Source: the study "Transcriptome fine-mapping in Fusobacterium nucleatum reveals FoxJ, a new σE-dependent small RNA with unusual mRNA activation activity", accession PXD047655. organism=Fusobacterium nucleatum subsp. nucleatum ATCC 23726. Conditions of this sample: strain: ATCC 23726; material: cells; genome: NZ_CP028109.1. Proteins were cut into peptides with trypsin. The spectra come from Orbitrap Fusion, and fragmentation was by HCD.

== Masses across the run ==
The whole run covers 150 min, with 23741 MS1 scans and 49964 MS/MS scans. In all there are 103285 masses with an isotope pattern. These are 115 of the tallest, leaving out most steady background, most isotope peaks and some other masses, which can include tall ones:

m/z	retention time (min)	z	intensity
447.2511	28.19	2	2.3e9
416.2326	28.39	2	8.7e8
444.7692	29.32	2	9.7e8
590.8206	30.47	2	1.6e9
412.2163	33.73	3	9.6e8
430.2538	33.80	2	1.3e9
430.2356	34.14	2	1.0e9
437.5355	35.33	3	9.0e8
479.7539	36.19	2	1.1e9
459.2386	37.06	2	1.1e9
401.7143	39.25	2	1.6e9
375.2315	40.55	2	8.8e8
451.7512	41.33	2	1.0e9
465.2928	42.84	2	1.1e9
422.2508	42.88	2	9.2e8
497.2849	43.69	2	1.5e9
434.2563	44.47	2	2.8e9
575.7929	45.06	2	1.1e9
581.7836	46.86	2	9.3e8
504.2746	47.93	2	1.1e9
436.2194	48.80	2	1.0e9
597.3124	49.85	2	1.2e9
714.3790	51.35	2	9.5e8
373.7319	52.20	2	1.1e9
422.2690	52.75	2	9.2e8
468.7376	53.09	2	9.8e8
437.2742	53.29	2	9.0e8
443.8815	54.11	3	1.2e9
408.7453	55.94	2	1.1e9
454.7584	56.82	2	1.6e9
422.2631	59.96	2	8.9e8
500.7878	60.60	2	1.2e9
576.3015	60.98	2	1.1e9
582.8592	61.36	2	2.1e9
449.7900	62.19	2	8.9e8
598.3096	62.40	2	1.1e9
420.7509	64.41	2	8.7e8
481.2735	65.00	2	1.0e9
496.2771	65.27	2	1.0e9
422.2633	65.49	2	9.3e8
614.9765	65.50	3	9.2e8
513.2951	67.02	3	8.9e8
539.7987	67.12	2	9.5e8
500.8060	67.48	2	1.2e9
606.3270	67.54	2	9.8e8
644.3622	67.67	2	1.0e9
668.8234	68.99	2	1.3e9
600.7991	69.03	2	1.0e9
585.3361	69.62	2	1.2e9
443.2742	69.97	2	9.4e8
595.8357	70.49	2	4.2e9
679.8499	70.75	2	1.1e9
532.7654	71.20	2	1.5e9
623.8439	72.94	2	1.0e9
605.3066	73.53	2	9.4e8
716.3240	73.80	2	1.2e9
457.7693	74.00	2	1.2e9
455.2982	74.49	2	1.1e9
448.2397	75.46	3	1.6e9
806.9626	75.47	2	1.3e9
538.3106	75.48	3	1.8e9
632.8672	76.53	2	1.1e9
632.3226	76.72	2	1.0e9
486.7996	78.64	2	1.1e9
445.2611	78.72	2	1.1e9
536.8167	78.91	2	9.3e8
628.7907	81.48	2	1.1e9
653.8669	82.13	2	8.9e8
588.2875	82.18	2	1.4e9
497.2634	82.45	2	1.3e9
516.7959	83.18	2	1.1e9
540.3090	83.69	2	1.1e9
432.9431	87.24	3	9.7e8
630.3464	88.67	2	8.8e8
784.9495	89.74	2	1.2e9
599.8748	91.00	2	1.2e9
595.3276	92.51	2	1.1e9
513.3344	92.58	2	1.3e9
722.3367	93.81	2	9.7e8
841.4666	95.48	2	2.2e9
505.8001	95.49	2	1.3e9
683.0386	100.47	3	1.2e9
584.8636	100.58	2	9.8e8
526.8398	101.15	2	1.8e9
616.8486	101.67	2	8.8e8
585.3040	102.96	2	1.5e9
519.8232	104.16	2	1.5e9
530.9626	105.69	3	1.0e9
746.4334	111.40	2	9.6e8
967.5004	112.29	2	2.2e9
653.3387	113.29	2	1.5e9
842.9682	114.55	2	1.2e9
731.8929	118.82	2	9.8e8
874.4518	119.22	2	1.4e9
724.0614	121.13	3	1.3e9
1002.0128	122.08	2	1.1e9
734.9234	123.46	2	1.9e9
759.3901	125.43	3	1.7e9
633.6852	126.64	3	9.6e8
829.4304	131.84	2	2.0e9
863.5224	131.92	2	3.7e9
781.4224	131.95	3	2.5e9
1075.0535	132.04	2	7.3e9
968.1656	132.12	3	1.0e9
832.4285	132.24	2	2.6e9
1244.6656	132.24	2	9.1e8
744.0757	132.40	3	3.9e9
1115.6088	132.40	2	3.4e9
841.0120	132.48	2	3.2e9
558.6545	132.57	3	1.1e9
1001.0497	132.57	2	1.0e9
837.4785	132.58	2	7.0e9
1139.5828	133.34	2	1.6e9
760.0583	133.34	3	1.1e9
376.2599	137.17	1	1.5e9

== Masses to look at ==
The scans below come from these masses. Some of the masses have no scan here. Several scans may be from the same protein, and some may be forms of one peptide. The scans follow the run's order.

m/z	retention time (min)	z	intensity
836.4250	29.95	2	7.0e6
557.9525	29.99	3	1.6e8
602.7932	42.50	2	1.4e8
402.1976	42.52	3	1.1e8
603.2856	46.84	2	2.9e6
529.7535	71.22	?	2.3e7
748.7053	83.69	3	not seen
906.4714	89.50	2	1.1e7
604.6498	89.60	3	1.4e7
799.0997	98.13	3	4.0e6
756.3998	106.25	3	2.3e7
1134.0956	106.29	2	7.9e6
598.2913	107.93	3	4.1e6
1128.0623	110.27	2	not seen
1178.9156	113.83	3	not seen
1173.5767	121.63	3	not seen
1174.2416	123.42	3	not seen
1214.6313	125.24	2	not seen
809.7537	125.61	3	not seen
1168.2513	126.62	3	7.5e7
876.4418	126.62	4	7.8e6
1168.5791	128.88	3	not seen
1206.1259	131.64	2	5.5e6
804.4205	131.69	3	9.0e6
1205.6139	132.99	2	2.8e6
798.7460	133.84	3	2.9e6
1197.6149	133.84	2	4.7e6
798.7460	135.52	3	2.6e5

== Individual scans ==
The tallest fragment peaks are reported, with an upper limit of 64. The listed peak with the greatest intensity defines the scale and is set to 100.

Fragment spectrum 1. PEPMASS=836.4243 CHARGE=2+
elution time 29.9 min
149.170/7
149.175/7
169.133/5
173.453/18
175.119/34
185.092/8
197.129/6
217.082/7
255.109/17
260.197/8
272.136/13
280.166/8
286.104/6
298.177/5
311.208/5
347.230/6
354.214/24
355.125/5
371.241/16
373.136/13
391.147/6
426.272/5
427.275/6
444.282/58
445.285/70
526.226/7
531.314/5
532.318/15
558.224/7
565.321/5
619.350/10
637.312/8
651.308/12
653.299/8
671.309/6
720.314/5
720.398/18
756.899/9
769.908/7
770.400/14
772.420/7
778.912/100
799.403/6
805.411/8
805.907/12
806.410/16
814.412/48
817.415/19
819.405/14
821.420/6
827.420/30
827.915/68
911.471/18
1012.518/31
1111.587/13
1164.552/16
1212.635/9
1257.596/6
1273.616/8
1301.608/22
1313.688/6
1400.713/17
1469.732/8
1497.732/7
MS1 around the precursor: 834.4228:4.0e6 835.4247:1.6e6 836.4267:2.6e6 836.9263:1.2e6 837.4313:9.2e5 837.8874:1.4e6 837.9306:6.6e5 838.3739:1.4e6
Peptide: DRSTTVTGTSTGHPVR (near certain)
Annotation: 778.912 y15^2 | 827.915 precursor-NH3^2 | 175.119 y1 | 1012.518 y10 | 827.420 precursor-H2O^2 | 354.214 y3-NH3 | 1301.608 b13 | 911.471 y9 | 255.109 b2-NH3 | 1400.713 y14 | 371.241 y3 | 1164.552 b12 | 770.400 y15-NH3^2 | 272.136 b2 | 1111.587 y11 | 651.308 b13^2 | 1212.635 y12 | 1469.732 a15 | 1273.616 a13 | 769.908 y15-H2O^2 | 1497.732 b15 | 197.129 internal PV | 1313.688 y13 | 169.133 internal PV-CO | 565.321 y5

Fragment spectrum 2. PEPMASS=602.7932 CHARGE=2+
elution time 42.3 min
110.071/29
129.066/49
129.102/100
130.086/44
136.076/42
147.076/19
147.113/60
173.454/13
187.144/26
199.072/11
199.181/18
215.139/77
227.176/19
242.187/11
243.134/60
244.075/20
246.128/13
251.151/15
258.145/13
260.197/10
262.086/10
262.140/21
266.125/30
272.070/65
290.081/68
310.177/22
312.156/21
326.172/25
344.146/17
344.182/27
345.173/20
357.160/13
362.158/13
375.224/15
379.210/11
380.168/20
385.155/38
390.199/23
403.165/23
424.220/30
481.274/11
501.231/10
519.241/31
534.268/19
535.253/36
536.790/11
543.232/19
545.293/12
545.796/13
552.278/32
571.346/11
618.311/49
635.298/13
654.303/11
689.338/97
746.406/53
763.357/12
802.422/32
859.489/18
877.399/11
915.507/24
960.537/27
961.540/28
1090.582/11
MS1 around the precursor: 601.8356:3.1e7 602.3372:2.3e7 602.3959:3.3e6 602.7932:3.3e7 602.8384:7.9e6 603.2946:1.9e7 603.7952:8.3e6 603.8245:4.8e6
Peptide: EC[Carbamidomethyl]LIHQNYK (near certain)
Annotation: 129.102 y1-H2O | 689.338 y5 | 290.081 b2 | 272.070 b2-H2O | 147.113 y1 | 130.086 y1-NH3 | 136.076 imm. Y | 385.155 b3-H2O | 535.253 y4-NH3 | 802.422 y6 | 552.278 y4 | 266.125 internal HQ | 424.220 y3 | 110.071 imm. H | 915.507 y7 | 403.165 b3 | 310.177 y2 | 345.173 y5^2 | 380.168 internal HQN | 227.176 internal LI | 543.232 internal HQNY | 534.268 y4-H2O | 199.181 internal LI-CO | 251.151 internal IH | 635.298 b5-H2O | 763.357 b6-H2O | 877.399 b7-H2O | 379.210 internal IHQ | 262.086 a2
Apparently also in the isolation window: IETLKVENEK, 2+, precursor 601.84. Ions: 243.134 b2 | 344.182 b3 | 390.199 y3 | 519.241 y4 | 618.311 y5 | 746.406 y6 | 859.489 y7 | 960.537 y8

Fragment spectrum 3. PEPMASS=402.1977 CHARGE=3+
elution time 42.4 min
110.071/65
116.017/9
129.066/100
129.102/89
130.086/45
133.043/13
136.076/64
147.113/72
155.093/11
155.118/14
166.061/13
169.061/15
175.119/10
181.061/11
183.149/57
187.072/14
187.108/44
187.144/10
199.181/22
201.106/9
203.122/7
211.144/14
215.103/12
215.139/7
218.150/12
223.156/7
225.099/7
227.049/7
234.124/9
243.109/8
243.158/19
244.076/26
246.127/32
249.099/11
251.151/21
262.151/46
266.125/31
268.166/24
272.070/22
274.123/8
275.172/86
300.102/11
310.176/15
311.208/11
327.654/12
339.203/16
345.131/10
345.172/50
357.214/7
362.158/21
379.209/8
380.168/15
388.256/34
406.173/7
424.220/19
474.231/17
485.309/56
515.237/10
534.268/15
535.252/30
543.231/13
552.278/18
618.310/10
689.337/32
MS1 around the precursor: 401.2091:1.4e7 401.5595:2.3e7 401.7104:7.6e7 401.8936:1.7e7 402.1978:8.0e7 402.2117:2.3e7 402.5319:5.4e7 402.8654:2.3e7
Same neutral mass as scan 2, at another charge and at about the same time. Recurring here: scan 2's y1, y2, y3, y4, y5 and y5^2.
Peptide: EC[Carbamidomethyl]LIHQNYK (near certain)
Annotation: 129.102 y1-H2O | 147.113 y1 | 110.071 imm. H | 136.076 imm. Y | 345.172 y5^2 | 130.086 y1-NH3 | 689.337 y5 | 535.252 y4-NH3 | 272.070 b2-H2O | 424.220 y3 | 552.278 y4 | 310.176 y2 | 380.168 internal HQN | 534.268 y4-H2O | 543.231 internal HQNY | 133.043 imm. C(cam) | 379.209 internal IHQ | 406.173 internal QNY

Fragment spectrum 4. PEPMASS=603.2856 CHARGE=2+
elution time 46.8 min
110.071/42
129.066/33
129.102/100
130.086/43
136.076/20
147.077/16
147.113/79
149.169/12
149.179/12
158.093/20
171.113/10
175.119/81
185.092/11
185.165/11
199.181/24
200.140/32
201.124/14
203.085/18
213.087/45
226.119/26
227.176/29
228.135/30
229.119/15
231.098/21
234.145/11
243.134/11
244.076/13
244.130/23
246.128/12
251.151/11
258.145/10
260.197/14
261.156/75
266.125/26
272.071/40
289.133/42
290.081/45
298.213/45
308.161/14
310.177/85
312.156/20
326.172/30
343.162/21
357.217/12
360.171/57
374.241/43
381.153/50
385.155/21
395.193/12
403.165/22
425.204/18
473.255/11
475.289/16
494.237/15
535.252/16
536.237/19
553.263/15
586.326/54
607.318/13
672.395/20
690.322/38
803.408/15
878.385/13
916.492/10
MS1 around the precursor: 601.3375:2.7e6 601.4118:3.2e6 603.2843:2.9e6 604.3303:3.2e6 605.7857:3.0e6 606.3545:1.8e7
Compared with scan 2, this peptide measures about 0.98 Da heavier. Shared peaks include scan 2's b2, b3, y1 and y2. Moved by the same mass: scan 2's y3 to 425.204, y4 to 553.263, y5 to 690.322, y6 to 803.408, y7 to 916.492.
Peptide: EC[Carbamidomethyl]LIHQN[Deamidated]YK (near certain)
Annotation: 129.102 y1-H2O | 310.177 y2 | 147.113 y1 | 381.153 internal HQN[Deamidated] | 290.081 b2 | 130.086 y1-NH3 | 110.071 imm. H | 272.071 b2-H2O | 690.322 y5 | 403.165 b3 | 385.155 b3-H2O | 136.076 imm. Y | 536.237 y4-NH3 | 425.204 y3 | 535.252 y4-H2O | 494.237 internal IHQN[Deamidated] | 803.408 y6 | 553.263 y4 | 878.385 b7-H2O | 916.492 y7

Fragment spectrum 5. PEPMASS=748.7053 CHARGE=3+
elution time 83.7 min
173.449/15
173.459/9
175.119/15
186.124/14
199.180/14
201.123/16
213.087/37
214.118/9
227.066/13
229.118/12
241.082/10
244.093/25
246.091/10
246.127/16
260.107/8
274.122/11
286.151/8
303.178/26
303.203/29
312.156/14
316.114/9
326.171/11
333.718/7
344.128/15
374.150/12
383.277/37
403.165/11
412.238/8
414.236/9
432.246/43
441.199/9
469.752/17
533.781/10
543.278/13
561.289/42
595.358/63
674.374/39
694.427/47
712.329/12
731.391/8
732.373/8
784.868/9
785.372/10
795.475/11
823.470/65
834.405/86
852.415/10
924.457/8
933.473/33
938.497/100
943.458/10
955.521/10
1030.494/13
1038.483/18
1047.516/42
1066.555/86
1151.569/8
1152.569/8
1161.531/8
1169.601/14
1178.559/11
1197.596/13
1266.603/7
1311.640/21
Peptide: LLRPDVEDQMNVC[Carbamidomethyl]IEEGVK (near certain)
Annotation: 938.497 b8 | 834.405 y7 | 1066.555 b9 | 823.470 b7 | 595.358 b5 | 694.427 b6 | 432.246 y4 | 561.289 y5 | 1047.516 y9 | 674.374 y6 | 383.277 b3 | 213.087 internal PD | 933.473 y8 | 303.203 y3 | 244.093 internal DQ | 1311.640 b11 | 469.752 b8^2 | 201.123 internal VE-CO | 246.127 internal C[Carbamidomethyl]I-CO | 186.124 internal NV-CO | 199.180 a2 | 1169.601 a10 | 312.156 internal PDV | 1197.596 b10 | 1030.494 y9-NH3 | 543.278 y5-H2O | 229.118 internal VE | 374.150 internal QMN | 1178.559 y10 | 795.475 a7 | 274.122 internal C[Carbamidomethyl]I | 403.165 internal C[Carbamidomethyl]IE | 533.781 b9^2 | 246.091 internal MN | 316.114 internal EEG | 441.199 internal PDVE | 414.236 y4-H2O | 214.118 internal NV | 260.107 internal QM | 1161.531 y10-NH3 | 412.238 b7^2

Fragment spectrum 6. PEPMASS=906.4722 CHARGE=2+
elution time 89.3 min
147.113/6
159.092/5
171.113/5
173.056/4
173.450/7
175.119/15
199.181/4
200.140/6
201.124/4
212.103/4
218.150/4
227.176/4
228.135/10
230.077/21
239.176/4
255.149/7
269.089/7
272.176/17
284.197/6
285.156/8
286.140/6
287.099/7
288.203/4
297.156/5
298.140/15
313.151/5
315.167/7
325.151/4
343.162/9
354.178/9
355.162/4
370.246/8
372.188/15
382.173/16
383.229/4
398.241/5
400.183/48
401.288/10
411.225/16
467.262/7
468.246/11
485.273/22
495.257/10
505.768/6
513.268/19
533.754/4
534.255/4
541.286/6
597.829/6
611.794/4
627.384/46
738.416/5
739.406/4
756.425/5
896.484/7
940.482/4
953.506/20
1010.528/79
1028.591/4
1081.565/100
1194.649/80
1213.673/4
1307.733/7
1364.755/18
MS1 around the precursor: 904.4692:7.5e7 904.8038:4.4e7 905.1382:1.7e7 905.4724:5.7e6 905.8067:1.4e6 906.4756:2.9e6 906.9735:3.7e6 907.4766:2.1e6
Peptide: no peptide assigned

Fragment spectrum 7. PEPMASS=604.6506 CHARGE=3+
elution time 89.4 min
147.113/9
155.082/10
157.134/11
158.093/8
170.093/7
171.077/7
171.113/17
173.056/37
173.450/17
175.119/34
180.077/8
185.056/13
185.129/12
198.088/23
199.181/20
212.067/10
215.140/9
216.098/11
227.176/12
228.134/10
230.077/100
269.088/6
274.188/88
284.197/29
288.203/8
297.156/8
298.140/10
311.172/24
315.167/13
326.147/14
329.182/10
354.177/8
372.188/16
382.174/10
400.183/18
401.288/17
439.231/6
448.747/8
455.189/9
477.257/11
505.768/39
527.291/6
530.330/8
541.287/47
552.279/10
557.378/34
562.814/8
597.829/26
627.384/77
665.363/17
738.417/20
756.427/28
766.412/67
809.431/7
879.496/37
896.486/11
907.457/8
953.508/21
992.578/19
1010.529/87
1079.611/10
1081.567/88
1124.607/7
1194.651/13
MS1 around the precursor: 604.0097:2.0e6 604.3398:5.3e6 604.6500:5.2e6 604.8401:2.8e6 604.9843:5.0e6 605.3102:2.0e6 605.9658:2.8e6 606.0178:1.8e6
Peptide: [Carbamidomethyl]-DGGLGIIAGGGMEPELLR (toss-up)
Annotation: 230.077 b2 | 627.384 y5 | 173.056 b1 | 175.119 y1 | 284.197 internal LGI | 756.427 y6 | 738.417 y6-H2O | 400.183 b4 | 401.288 y3 | 665.363 b7-H2O | 372.188 a4 | 552.279 b6-H2O | 228.134 internal GGL | 212.067 b2-H2O | 382.174 b4-H2O | 288.203 y2 | 530.330 y4 | 158.093 y1-NH3 | 907.457 b11-H2O | 269.088 b3-H2O

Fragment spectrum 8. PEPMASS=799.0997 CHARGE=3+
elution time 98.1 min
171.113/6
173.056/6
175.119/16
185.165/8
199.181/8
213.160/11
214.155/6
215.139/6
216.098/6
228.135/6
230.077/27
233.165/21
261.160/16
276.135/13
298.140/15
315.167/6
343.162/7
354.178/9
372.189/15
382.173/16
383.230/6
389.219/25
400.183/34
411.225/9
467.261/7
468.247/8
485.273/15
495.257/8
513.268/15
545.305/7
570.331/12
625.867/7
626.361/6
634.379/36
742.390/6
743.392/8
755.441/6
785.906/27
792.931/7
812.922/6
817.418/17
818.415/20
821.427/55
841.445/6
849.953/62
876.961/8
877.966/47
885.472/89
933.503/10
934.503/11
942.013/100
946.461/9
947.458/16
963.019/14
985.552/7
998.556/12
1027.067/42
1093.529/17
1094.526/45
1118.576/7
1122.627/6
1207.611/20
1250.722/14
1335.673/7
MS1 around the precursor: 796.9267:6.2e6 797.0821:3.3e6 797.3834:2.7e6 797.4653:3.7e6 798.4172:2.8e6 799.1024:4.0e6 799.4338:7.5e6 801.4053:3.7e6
Peptide: DGGLGIIAGGGMEPELLRENIRK (very likely)
Annotation: 942.013 y17^2 | 885.472 y16^2 | 849.953 y15^2 | 1027.067 y19^2 | 634.379 y10^2 | 400.183 b5 | 230.077 b3 | 382.173 b5-H2O | 485.273 a6 | 372.189 a5 | 513.268 b6 | 1250.722 y10-NH3 | 998.556 y18^2 | 933.503 y17-NH3^2 | 876.961 y16-NH3^2 | 495.257 b6-H2O | 343.162 b4 | 792.931 y13^2 | 625.867 y10-NH3^2 | 228.135 internal NI | 812.922 y14-NH3^2 | 315.167 a4 | 173.056 b2 | 171.113 internal GL | 841.445 y15-NH3^2

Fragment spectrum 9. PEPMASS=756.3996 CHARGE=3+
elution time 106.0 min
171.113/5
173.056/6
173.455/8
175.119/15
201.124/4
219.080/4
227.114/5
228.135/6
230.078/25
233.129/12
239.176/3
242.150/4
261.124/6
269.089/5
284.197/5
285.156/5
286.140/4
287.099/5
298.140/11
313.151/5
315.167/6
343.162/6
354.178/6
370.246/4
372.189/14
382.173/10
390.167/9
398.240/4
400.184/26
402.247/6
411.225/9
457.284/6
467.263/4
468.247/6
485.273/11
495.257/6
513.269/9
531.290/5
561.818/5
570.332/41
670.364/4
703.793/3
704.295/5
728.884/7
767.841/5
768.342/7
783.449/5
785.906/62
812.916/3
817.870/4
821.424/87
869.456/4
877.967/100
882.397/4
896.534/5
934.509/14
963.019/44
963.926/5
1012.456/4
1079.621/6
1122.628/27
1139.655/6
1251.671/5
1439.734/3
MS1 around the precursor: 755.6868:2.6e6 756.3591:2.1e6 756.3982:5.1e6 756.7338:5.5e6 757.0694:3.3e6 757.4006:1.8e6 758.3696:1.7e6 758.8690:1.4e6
Relative to scan 8, the neutral mass is about 128.10 Da lighter. Recurring here: scan 8's b2, b3, b4, b5 and b6. Moved by the same mass, divided by the ion's charge: scan 8's y10^2 to 570.332 (y9^2 here), y13^2 to 728.884 (y12^2 here), y15^2 to 785.906 (y14^2 here), y16^2 to 821.424 (y15^2 here), y17^2 to 877.967 (y16^2 here).
Peptide: DGGLGIIAGGGMEPELLRENIR (near certain)
Annotation: 877.967 y16^2 | 821.424 y15^2 | 785.906 y14^2 | 963.019 y18^2 | 570.332 y9^2 | 1122.628 y9-NH3 | 400.184 b5 | 230.078 b3 | 175.119 y1 | 372.189 a5 | 934.509 y17^2 | 485.273 a6 | 382.173 b5-H2O | 513.269 b6 | 728.884 y12^2 | 402.247 y3 | 495.257 b6-H2O | 315.167 a4 | 173.056 b2 | 228.135 internal NI | 457.284 y7^2 | 343.162 b4 | 1139.655 y9 | 561.818 y9-NH3^2 | 1251.671 y10-NH3 | 285.156 internal GGLG | 783.449 y6-NH3 | 896.534 y7-NH3 | 531.290 y4 | 284.197 internal LGI | 171.113 internal GL | 670.364 y5-NH3 | 242.150 internal IAG | 869.456 y16-NH3^2 | 812.916 y15-NH3^2 | 1439.734 y12-NH3

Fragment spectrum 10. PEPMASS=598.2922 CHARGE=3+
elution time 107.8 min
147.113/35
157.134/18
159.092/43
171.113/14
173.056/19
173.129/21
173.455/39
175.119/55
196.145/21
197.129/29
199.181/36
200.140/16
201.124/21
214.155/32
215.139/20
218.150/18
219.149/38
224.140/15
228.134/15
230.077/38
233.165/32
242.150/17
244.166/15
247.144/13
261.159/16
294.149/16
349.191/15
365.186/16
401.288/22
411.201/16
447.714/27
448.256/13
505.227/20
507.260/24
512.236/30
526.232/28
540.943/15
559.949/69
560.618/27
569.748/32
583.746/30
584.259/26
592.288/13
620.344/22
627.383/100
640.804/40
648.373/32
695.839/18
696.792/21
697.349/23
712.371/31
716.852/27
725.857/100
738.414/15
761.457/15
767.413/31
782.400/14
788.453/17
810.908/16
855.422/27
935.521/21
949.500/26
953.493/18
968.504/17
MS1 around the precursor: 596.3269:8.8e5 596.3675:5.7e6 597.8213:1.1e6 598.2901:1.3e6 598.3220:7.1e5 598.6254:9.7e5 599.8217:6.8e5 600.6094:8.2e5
Against scan 9, this peptide measures about 474.32 Da lighter. The peaks in common include that scan's b2, b3 and y1. Moved by the same mass, divided by the ion's charge: scan 9's y15^2 to 584.259 (y11^2 here), y16^2 to 640.804 (y12^2 here), y17^2 to 697.349 (y13^2 here), y18^2 to 725.857 (y14^2 here).
Peptide: DGGLGIIAGGGMEPELLR with a calcium ion in place of two protons (+37.947 Da) (unlocalised) (very likely)
Annotation: 725.857 y14^2 | 627.383 y5 | 559.949 y17^3 | 175.119 y1 | 640.804 y12^2 | 230.077 b3 | 716.852 y14-H2O^2 | 584.259 y11^2 | 697.349 y13^2 | 401.288 y3 | 173.056 b2 | 242.150 internal IAG | 810.908 y16^2 | 228.134 internal GGL | 540.943 y16^3 | 782.400 y15^2 | 592.288 precursor-H2O^3

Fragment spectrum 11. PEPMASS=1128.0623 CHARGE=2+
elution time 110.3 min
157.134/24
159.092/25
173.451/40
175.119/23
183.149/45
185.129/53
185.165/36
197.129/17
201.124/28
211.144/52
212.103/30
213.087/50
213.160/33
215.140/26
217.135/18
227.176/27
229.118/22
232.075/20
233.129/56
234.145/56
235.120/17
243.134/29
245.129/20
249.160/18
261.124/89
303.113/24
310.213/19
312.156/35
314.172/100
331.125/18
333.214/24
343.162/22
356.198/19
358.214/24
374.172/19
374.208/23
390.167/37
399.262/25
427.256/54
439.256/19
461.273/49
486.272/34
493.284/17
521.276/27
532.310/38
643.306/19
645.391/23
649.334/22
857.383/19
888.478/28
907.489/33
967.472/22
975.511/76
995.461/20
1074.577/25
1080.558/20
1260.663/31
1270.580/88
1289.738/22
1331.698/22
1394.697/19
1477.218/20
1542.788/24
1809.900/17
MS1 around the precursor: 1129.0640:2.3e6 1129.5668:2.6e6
Peptide: YPIFQGAM[Oxidation]AWVSGGELAGAVSK (near certain)
Annotation: 314.172 internal ELA | 261.124 b2 | 975.511 y11 | 234.145 y2 | 233.129 a2 | 461.273 y5 | 532.310 y6 | 486.272 internal PIFQ | 1260.663 y13 | 888.478 y10 | 521.276 b4 | 159.092 imm. W | 1074.577 y12 | 333.214 y3 | 1542.788 y17-CH4SO | 358.214 internal PIF | 374.208 b3 | 645.391 y7 | 967.472 a9 | 1331.698 y14 | 649.334 b5 | 995.461 b9 | 356.198 b3-H2O | 331.125 internal SGGE | 493.284 a4

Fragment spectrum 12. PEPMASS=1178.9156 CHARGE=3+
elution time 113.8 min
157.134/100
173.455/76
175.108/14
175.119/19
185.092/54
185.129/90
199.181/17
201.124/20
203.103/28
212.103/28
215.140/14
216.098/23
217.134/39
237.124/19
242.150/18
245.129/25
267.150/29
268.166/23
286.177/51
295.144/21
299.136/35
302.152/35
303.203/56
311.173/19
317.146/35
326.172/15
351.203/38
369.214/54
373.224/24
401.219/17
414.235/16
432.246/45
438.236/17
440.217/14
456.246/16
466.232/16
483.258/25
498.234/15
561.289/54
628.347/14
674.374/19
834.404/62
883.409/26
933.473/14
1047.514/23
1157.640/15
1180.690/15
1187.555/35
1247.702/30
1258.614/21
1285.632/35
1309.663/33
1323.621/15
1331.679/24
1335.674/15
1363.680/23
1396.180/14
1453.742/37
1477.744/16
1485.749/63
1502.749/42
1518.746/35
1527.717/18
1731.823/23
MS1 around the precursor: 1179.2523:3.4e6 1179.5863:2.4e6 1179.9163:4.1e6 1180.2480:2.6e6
Relative to scan 5, this peptide measures about 1290.63 Da heavier. Recurring here: scan 5's y3, y4, y5, y6, y7, y8 and y9.
Peptide: AITTNPFGVNLM[Oxidation]LLRPDVEDQM[Oxidation]NVC[Carbamidomethyl]IEEGVK (very likely)
Annotation: 157.134 a2 | 185.129 b2 | 834.404 y7 | 303.203 y3 | 561.289 y5 | 369.214 b4-H2O | 286.177 b3 | 432.246 y4 | 317.146 internal TTN | 302.152 internal PFG | 299.136 internal TTN-H2O | 483.258 b5-H2O | 268.166 b3-H2O | 1047.514 y9 | 1258.614 b12-NH3 | 674.374 y6 | 401.219 internal PFGV | 414.235 y4-H2O | 628.347 internal PFGVNL | 933.473 y8

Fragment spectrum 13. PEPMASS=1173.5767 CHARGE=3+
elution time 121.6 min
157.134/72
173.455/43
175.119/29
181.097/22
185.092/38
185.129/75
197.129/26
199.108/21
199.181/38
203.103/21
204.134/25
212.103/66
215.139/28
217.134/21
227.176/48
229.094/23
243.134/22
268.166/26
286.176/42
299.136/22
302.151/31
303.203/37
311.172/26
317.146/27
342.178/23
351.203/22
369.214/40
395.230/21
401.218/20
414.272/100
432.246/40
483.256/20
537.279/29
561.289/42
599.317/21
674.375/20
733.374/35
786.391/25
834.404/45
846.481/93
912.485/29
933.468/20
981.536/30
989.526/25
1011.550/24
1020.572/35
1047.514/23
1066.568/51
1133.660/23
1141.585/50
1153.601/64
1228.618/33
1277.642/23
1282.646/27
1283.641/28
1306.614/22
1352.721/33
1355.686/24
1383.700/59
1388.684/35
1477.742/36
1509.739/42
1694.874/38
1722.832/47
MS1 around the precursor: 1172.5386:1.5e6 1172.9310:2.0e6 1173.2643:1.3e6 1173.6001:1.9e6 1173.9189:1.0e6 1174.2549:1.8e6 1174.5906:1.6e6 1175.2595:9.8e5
Against scan 12, this peptide measures about 16.02 Da lighter. Recurring here: scan 12's b3, y3, y4, y5, y6, y7, y8 and y9.
Peptide: AITTNPFGVNLM[Oxidation]LLRPDVEDQMNVC[Carbamidomethyl]IEEGVK (very likely); or AITTNPFGVNLMLLRPDVEDQM[Oxidation]NVC[Carbamidomethyl]IEEGVK (long shot)
Annotation under the best match: 185.129 b2 | 157.134 a2 | 834.404 y7 | 561.289 y5 | 1509.739 y26^2 | 286.176 b3 | 432.246 y4 | 369.214 b4-H2O | 303.203 y3 | 1477.742 y26-CH4SO^2 | 302.151 internal PFG | 317.146 internal TTN | 268.166 b3-H2O | 1047.514 y9 | 299.136 internal TTN-H2O | 1306.614 y11 | 674.375 y6 | 933.468 y8 | 483.256 b5-H2O | 401.218 internal PFGV

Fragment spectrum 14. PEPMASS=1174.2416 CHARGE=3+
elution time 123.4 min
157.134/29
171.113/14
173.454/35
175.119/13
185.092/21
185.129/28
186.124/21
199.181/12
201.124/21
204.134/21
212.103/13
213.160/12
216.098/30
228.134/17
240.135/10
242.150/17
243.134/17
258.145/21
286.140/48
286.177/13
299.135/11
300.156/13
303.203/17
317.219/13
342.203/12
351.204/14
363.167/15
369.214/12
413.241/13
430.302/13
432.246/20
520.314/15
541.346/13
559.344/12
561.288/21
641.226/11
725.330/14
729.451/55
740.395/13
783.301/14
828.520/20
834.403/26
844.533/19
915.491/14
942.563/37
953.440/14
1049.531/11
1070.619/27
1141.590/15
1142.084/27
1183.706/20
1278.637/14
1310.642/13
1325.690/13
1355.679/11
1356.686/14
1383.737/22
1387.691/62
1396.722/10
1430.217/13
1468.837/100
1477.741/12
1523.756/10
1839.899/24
Peptide: AITTN[Deamidated]PFGVNLM[Oxidation]LLRPDVEDQMNVC[Carbamidomethyl]IEEGVK isolated at M+1 (long shot); or AITTNPFGVNLMLLRPDVEDQM[Oxidation]NVC[Carbamidomethyl]IEEGVK isolated at M+2 (long shot); or AITTNPFGVNLM[Oxidation]LLRPDVEDQMNVC[Carbamidomethyl]IEEGVK isolated at M+2 (long shot)
Annotation under the best match: 1387.691 y24^2 | 157.134 a2 | 185.129 b2 | 834.403 y7 | 561.288 y5 | 432.246 y4 | 303.203 y3 | 286.177 b3 | 369.214 b4-H2O | 1355.679 y24-CH4SO^2

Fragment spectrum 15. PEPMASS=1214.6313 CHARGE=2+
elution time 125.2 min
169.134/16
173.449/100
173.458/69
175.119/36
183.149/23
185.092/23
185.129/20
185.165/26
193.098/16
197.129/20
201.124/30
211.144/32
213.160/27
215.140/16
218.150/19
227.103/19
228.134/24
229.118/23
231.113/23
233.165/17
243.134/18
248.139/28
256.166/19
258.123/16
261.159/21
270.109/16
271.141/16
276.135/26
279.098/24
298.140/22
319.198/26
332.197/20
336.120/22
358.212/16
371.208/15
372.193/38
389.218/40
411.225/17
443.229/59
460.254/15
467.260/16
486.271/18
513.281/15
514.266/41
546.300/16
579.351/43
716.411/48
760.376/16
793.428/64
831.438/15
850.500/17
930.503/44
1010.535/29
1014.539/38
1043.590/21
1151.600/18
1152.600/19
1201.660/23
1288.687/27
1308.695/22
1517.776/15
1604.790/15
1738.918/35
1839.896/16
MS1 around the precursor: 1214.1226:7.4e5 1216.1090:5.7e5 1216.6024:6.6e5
Peptide: QFLAALAM[Oxidation]GAEGIQC[Carbamidomethyl]GTIFLTAK isolated at M+1 (very likely)
Annotation: 443.229 b4-NH3 | 579.351 y5 | 514.266 b5-NH3 | 389.218 b3 | 372.193 b3-NH3 | 201.124 y2-NH3 | 1010.535 y9 | 248.139 a2 | 276.135 b2 | 319.198 y3 | 1308.695 y12 | 332.197 internal FLA | 256.166 internal LAA | 218.150 y2 | 850.500 y8 | 258.123 b2-H2O | 460.254 b4 | 371.208 b3-H2O | 513.281 b5-H2O

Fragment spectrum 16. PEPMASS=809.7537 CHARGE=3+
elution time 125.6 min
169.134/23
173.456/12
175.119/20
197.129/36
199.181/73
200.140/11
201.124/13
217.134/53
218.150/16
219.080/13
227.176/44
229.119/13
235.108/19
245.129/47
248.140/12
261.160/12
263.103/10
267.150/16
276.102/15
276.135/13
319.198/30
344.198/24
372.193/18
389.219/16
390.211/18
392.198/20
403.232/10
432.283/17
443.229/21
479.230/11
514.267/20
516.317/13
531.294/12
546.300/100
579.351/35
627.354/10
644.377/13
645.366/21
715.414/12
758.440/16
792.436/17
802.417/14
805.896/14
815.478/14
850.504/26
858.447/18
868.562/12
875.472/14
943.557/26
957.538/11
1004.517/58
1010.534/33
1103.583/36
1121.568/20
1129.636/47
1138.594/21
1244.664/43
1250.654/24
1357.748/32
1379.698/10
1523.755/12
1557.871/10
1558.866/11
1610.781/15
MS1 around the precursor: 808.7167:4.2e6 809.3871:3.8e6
Peptide: QFLAALAM[Oxidation]GAEGIQC[Carbamidomethyl]GTIFLTAK (near certain)
Annotation: 579.351 y5 | 1010.534 y9 | 319.198 y3 | 850.504 y8 | 443.229 b4-NH3 | 1138.594 y10 | 1121.568 y10-NH3 | 514.267 b5-NH3 | 372.193 b3-NH3 | 432.283 y4 | 389.219 b3 | 218.150 y2 | 276.102 internal AM[Oxidation]G | 644.377 b6 | 201.124 y2-NH3 | 276.135 b2 | 248.140 a2 | 715.414 b7 | 531.294 b5 | 200.140 y2-H2O | 627.354 b6-NH3 | 403.232 internal FLAA

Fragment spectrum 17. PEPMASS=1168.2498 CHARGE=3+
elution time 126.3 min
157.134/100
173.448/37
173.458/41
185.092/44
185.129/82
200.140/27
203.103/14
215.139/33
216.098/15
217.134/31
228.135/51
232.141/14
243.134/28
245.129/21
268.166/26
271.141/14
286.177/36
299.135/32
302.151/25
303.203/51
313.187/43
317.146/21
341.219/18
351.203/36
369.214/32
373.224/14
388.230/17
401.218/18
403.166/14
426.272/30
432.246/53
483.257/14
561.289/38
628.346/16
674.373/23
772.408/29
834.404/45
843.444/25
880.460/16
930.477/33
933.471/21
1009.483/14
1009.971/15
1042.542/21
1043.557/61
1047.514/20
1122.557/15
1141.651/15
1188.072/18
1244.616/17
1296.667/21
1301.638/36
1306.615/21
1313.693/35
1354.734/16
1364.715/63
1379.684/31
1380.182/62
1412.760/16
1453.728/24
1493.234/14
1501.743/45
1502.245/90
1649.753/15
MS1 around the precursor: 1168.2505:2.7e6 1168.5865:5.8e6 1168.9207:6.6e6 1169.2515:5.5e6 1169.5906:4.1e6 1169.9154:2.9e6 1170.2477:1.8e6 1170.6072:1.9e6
Against scan 13, the neutral mass is about 15.98 Da lighter. Shared peaks include that scan's y3, y4, y5, y6, y7, y8, y9 and y11. Moved by the same mass, divided by the ion's charge: that scan's y26^2 to 1501.743.
Peptide: AITTNPFGVNLMLLRPDVEDQMNVC[Carbamidomethyl]IEEGVK (near certain)
Annotation: 157.134 a2 | 1502.245 y26^2 iso1 | 185.129 b2 | 1380.182 y24^2 iso1 | 432.246 y4 | 303.203 y3 | 834.404 y7 | 1501.743 y26^2 | 561.289 y5 | 286.177 b3 | 1301.638 y22^2 | 299.135 internal TTN-H2O | 369.214 b4-H2O | 1379.684 y24^2 | 268.166 b3-H2O | 302.151 internal PFG | 674.373 y6 | 933.471 y8 | 1306.615 y11 | 317.146 internal TTN | 1047.514 y9 | 401.218 internal PFGV | 1188.072 y20^2 | 1244.616 y21^2 | 628.346 internal PFGVNL | 1122.557 y19^2 | 1649.753 y14 | 1493.234 y26-NH3^2 | 403.166 internal C[Carbamidomethyl]IE | 483.257 b5-H2O | 271.141 internal GVN

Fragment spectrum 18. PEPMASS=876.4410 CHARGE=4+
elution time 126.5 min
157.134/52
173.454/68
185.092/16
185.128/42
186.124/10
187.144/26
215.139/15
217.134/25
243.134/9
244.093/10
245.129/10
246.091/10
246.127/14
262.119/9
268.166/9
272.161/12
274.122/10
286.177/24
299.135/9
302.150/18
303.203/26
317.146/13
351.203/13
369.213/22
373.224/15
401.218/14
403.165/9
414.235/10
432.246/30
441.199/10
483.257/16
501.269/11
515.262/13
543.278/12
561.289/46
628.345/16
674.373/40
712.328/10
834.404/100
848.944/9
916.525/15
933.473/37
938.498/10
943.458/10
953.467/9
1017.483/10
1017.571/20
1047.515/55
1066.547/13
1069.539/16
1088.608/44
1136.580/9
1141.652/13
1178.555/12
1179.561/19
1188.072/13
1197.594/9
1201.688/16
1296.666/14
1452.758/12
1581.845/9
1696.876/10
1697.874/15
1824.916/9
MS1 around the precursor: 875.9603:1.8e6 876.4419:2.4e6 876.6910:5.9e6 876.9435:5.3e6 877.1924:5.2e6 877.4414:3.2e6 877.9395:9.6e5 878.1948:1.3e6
The same neutral mass as scan 17, in a different charge state and at about the same time. Shared peaks include that scan's y3, y4, y5, y6, y7, y8, y9 and y20^2.
Peptide: AITTNPFGVNLMLLRPDVEDQMNVC[Carbamidomethyl]IEEGVK (very likely)
Annotation: 834.404 y7 | 1047.515 y9 | 157.134 a2 | 561.289 y5 | 185.128 b2 | 674.373 y6 | 933.473 y8 | 432.246 y4 | 187.144 internal IT-CO | 303.203 y3 | 217.134 internal PF-CO | 286.177 b3 | 369.213 b4-H2O | 1179.561 y20-NH3^2 | 302.150 internal PFG | 628.345 internal PFGVNL | 483.257 b5-H2O | 215.139 internal IT | 246.127 internal C[Carbamidomethyl]I-CO | 401.218 internal PFGV | 515.262 internal PFGVN | 317.146 internal TTN | 1188.072 y20^2 | 1178.555 y10 | 543.278 y5-H2O | 501.269 b5 | 246.091 internal MN | 274.122 internal C[Carbamidomethyl]I | 414.235 y4-H2O | 441.199 internal PDVE | 245.129 internal PF | 244.093 internal DQ | 268.166 b3-H2O | 403.165 internal C[Carbamidomethyl]IE | 243.134 internal IE | 299.135 internal TTN-H2O

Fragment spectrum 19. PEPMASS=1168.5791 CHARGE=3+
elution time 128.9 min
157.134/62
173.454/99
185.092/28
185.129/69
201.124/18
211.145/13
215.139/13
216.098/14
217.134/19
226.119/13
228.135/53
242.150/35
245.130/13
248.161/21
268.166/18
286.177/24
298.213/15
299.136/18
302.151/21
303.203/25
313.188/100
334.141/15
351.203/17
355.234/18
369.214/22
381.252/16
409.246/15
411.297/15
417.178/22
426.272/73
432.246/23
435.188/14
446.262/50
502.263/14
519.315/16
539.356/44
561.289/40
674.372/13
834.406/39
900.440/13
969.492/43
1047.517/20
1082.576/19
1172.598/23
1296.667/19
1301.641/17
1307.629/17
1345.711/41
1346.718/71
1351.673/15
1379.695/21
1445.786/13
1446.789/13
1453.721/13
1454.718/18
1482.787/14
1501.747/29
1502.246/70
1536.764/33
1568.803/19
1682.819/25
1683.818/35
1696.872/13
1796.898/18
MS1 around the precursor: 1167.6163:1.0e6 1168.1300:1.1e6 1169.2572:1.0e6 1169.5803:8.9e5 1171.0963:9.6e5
Peptide: AITTN[Deamidated]PFGVNLMLLRPDVEDQMNVC[Carbamidomethyl]IEEGVK (long shot); or AITTNPFGVN[Deamidated]LMLLRPDVEDQMNVC[Carbamidomethyl]IEEGVK (long shot)
Annotation under the best match: 1502.246 y26^2 iso1 | 185.129 b2 | 157.134 a2 | 561.289 y5 | 834.406 y7 | 1501.747 y26^2 | 303.203 y3 | 286.177 b3 | 432.246 y4 | 369.214 b4-H2O | 417.178 internal N[Deamidated]PFG | 1379.695 y24^2 | 302.151 internal PFG | 1047.517 y9 | 268.166 b3-H2O | 1301.641 y22^2 | 674.372 y6

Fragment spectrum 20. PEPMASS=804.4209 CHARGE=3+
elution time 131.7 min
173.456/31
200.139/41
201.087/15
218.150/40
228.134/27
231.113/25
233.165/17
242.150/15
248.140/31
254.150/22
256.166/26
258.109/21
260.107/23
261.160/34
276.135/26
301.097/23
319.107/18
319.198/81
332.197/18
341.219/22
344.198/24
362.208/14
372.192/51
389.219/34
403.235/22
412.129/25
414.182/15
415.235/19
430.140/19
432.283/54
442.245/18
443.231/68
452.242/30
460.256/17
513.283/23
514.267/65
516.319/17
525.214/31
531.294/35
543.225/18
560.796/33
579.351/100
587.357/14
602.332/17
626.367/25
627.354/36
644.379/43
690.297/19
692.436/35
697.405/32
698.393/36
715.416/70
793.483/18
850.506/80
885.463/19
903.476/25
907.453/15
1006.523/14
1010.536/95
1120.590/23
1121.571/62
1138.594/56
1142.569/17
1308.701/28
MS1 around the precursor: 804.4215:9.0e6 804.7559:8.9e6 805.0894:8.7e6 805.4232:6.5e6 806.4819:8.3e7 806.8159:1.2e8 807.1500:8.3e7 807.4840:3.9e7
Compared with scan 16, the neutral mass is about 16.00 Da lighter. Shared peaks include scan 16's b7, y2, y3, y4, y5, y8, y9 and y10.
Peptide: QFLAALAMGAEGIQC[Carbamidomethyl]GTIFLTAK (near certain)
Annotation: 579.351 y5 | 1010.536 y9 | 319.198 y3 | 850.506 y8 | 715.416 b7 | 443.231 b4-NH3 | 514.267 b5-NH3 | 1121.571 y10-NH3 | 1138.594 y10 | 432.283 y4 | 372.192 b3-NH3 | 644.379 b6 | 200.139 y2-H2O | 218.150 y2 | 627.354 b6-NH3 | 698.393 b7-NH3 | 531.294 b5 | 692.436 y6 | 389.219 b3 | 261.160 internal FL | 560.796 y10-H2O^2 | 697.405 b7-H2O | 248.140 a2 | 1308.701 y12 | 276.135 b2 | 256.166 internal LAA | 903.476 b9 | 626.367 b6-H2O | 344.198 internal TIF-H2O | 301.097 internal C[Carbamidomethyl]GT-H2O | 260.107 internal AMG | 1120.590 y10-H2O | 513.283 b5-H2O | 403.235 internal FLAA | 258.109 internal GAE | 885.463 b9-H2O | 319.107 internal C[Carbamidomethyl]GT | 442.245 b4-H2O | 332.197 internal FLA | 793.483 y7 | 233.165 internal FL-CO | 460.256 b4 | 1142.569 b12-H2O | 201.087 internal AE | 242.150 internal IQ | 362.208 internal TIF

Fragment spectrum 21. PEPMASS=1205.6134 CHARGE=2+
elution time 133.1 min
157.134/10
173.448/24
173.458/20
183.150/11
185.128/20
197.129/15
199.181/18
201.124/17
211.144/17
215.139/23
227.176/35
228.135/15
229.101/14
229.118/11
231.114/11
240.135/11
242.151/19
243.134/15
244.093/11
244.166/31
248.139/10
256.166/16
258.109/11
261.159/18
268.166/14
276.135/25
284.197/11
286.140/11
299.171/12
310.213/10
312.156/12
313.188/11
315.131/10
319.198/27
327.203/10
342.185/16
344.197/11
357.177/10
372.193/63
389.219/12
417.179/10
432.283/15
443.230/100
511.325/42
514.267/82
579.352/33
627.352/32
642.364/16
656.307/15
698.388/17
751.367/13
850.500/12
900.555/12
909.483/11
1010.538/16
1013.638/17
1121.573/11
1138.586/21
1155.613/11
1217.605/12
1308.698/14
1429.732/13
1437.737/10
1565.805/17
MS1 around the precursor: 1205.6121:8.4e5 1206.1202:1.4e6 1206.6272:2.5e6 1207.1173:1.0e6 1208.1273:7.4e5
Against scan 16, the neutral mass is about 17.03 Da lighter. Recurring here: that scan's y3, y4, y5, y8, y9 and y10. Moved by the same mass: that scan's b3 to 372.193, b5 to 514.267, b6 to 627.352, b7 to 698.388.
Peptide: [Gln->pyro-Glu]-QFLAALAM[Oxidation]GAEGIQC[Carbamidomethyl]GTIFLTAK (near certain)
Annotation: 443.230 b4 | 514.267 b5 | 372.193 b3 | 579.352 y5 | 627.352 b6 | 319.198 y3 | 215.139 internal TI | 1138.586 y10 | 185.128 internal LA | 242.151 internal IQ | 261.159 internal FL | 698.388 b7 | 1565.805 y15 | 201.124 y2-NH3 | 1010.538 y9 | 256.166 internal LAA | 432.283 y4 | 197.129 internal TI-H2O | 1308.698 y12 | 299.171 internal GIQ | 850.500 y8 | 1121.573 y10-NH3 | 909.483 b10-CH4SO | 344.197 a3 | 231.114 a2 | 258.109 internal GAE | 1437.737 y13 | 327.203 internal AALA | 157.134 internal LA-CO | 315.131 internal GAEG

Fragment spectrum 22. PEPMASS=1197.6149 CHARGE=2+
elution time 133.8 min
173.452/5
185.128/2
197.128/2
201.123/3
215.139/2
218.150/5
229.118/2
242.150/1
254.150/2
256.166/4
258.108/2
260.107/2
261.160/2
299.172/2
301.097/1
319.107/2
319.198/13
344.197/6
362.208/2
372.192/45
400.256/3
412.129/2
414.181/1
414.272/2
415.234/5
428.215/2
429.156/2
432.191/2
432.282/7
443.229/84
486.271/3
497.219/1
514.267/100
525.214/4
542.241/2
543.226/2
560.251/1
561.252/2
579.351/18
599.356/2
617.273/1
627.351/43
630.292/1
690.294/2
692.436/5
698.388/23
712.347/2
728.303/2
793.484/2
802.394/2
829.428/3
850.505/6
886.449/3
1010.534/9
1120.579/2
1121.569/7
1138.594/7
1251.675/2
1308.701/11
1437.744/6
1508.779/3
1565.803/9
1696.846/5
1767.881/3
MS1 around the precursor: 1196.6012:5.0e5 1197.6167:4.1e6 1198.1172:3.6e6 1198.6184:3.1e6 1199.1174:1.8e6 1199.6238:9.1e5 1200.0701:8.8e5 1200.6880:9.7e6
Against scan 21, this peptide measures about 16.00 Da lighter. Shared peaks include that scan's y4, y5, y8, y9, y10, y12, y13 and y15.
Peptide: [Gln->pyro-Glu]-QFLAALAMGAEGIQC[Carbamidomethyl]GTIFLTAK (near certain)
Annotation: 514.267 b5 | 443.229 b4 | 372.192 b3 | 627.351 b6 | 698.388 b7 | 579.351 y5 | 319.198 y3 | 1308.701 y12 | 1010.534 y9 | 1565.803 y15 | 432.282 y4 | 1121.569 y10-NH3 | 1138.594 y10 | 850.505 y8 | 344.197 a3 | 1437.744 y13 | 415.234 a4 | 218.150 y2 | 692.436 y6 | 1696.846 y16 | 256.166 internal LAA | 886.449 b9 | 829.428 b8 | 1767.881 y17 | 1508.779 y14 | 486.271 a5 | 201.123 y2-NH3 | 793.484 y7 | 362.208 internal TIF | 428.215 internal EGIQ | 185.128 internal LA | 261.160 internal FL | 260.107 internal AMG | 1120.579 y10-H2O | 599.356 a6 | 432.191 internal C[Carbamidomethyl]GTI | 197.128 internal TI-H2O | 1251.675 y11 | 414.272 y4-H2O | 299.172 internal GIQ | 258.108 internal GAE | 215.139 internal TI | 319.107 internal C[Carbamidomethyl]GT | 301.097 internal C[Carbamidomethyl]GT-H2O | 242.150 internal IQ

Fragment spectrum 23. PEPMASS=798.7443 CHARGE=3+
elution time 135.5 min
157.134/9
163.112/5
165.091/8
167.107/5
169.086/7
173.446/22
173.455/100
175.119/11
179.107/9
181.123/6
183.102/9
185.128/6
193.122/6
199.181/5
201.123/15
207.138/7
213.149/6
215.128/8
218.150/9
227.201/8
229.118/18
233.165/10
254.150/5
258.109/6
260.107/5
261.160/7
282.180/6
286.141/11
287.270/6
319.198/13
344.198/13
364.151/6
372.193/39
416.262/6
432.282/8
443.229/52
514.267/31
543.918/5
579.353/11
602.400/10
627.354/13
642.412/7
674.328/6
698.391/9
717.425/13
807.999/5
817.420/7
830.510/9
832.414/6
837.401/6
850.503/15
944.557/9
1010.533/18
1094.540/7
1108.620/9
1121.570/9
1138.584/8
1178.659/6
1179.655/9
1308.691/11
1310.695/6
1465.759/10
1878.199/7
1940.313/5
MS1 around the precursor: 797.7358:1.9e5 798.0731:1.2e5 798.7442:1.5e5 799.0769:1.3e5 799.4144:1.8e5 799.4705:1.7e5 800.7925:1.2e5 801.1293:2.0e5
The same neutral mass as scan 22, at another charge, but 2 min later. Recurring here: that scan's y2, y3, y4, y5, y8, y9, y10 and y12.
Peptide: [Gln->pyro-Glu]-QFLAALAMGAEGIQC[Carbamidomethyl]GTIFLTAK (near certain)
Annotation: 443.229 b4 | 372.193 b3 | 514.267 b5 | 1010.533 y9 | 850.503 y8 | 201.123 y2-NH3 | 627.354 b6 | 344.198 a3 | 319.198 y3 | 579.353 y5 | 1308.691 y12 | 218.150 y2 | 1121.570 y10-NH3 | 698.391 b7 | 1138.584 y10 | 432.282 y4 | 258.109 internal GAE | 260.107 internal AMG
Apparently also in the isolation window: IDGYTDFIGTEAYNLDLSVKR, 3+, precursor 797.40. Ions: 175.119 y1 | 229.118 b2 | 286.141 b3 | 602.400 y5 | 717.425 y6 | 830.510 y7 | 944.557 y8 | 1178.659 y10 | 1465.759 y13

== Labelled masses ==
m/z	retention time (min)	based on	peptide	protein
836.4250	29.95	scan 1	DRSTTVTGTSTGHPVR	fabI
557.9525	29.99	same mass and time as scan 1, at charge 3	DRSTTVTGTSTGHPVR	fabI
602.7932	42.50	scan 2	EC[Carbamidomethyl]LIHQNYK	fabI
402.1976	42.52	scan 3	EC[Carbamidomethyl]LIHQNYK	fabI
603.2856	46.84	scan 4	EC[Carbamidomethyl]LIHQN[Deamidated]YK	fabI
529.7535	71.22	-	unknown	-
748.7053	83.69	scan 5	LLRPDVEDQMNVC[Carbamidomethyl]IEEGVK	fabI
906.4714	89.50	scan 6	unknown	-
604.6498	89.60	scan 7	[Carbamidomethyl]-DGGLGIIAGGGMEPELLR (uncertain)	fabI, if the peptide is right
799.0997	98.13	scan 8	DGGLGIIAGGGMEPELLRENIRK	fabI
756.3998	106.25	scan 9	DGGLGIIAGGGMEPELLRENIR	fabI
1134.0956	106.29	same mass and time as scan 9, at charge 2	DGGLGIIAGGGMEPELLRENIR	fabI
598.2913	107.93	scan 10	DGGLGIIAGGGMEPELLR with a calcium ion in place of two protons (+37.947 Da) (unlocalised)	fabI
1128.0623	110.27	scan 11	YPIFQGAM[Oxidation]AWVSGGELAGAVSK	fabI
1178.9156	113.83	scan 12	AITTNPFGVNLM[Oxidation]LLRPDVEDQM[Oxidation]NVC[Carbamidomethyl]IEEGVK	fabI
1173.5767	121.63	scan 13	AITTNPFGVNLM[Oxidation]LLRPDVEDQMNVC[Carbamidomethyl]IEEGVK (site uncertain)	fabI
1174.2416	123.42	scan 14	AITTN[Deamidated]PFGVNLM[Oxidation]LLRPDVEDQMNVC[Carbamidomethyl]IEEGVK isolated at M+1 (only a guess)	fabI, if the peptide is right
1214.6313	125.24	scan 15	QFLAALAM[Oxidation]GAEGIQC[Carbamidomethyl]GTIFLTAK isolated at M+1	fabI
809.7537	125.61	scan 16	QFLAALAM[Oxidation]GAEGIQC[Carbamidomethyl]GTIFLTAK	fabI
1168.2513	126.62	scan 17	AITTNPFGVNLMLLRPDVEDQMNVC[Carbamidomethyl]IEEGVK	fabI
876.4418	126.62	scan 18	AITTNPFGVNLMLLRPDVEDQMNVC[Carbamidomethyl]IEEGVK	fabI
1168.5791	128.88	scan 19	AITTN[Deamidated]PFGVNLMLLRPDVEDQMNVC[Carbamidomethyl]IEEGVK (only a guess)	fabI, if the peptide is right
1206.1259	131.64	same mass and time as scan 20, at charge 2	QFLAALAMGAEGIQC[Carbamidomethyl]GTIFLTAK	fabI
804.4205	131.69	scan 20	QFLAALAMGAEGIQC[Carbamidomethyl]GTIFLTAK	fabI
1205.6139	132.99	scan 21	[Gln->pyro-Glu]-QFLAALAM[Oxidation]GAEGIQC[Carbamidomethyl]GTIFLTAK	fabI
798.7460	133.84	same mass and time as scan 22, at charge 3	[Gln->pyro-Glu]-QFLAALAMGAEGIQC[Carbamidomethyl]GTIFLTAK	fabI
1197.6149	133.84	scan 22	[Gln->pyro-Glu]-QFLAALAMGAEGIQC[Carbamidomethyl]GTIFLTAK	fabI
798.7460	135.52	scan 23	[Gln->pyro-Glu]-QFLAALAMGAEGIQC[Carbamidomethyl]GTIFLTAK	fabI

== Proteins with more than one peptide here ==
- Scans 1, 2, 3, 4, 5, 8, 9, 10, 11, 12, 13, 15, 16, 17, 18, 20, 21, 22 and 23: 9 peptides of Putative enoyl-[acyl-carrier-protein] reductase II (fabI, D5RC53). These scans cover residues 14-58, 61-91, 177-208 and 216-231 of its 318 residues. Scans 7, 14 and 19 may belong here too.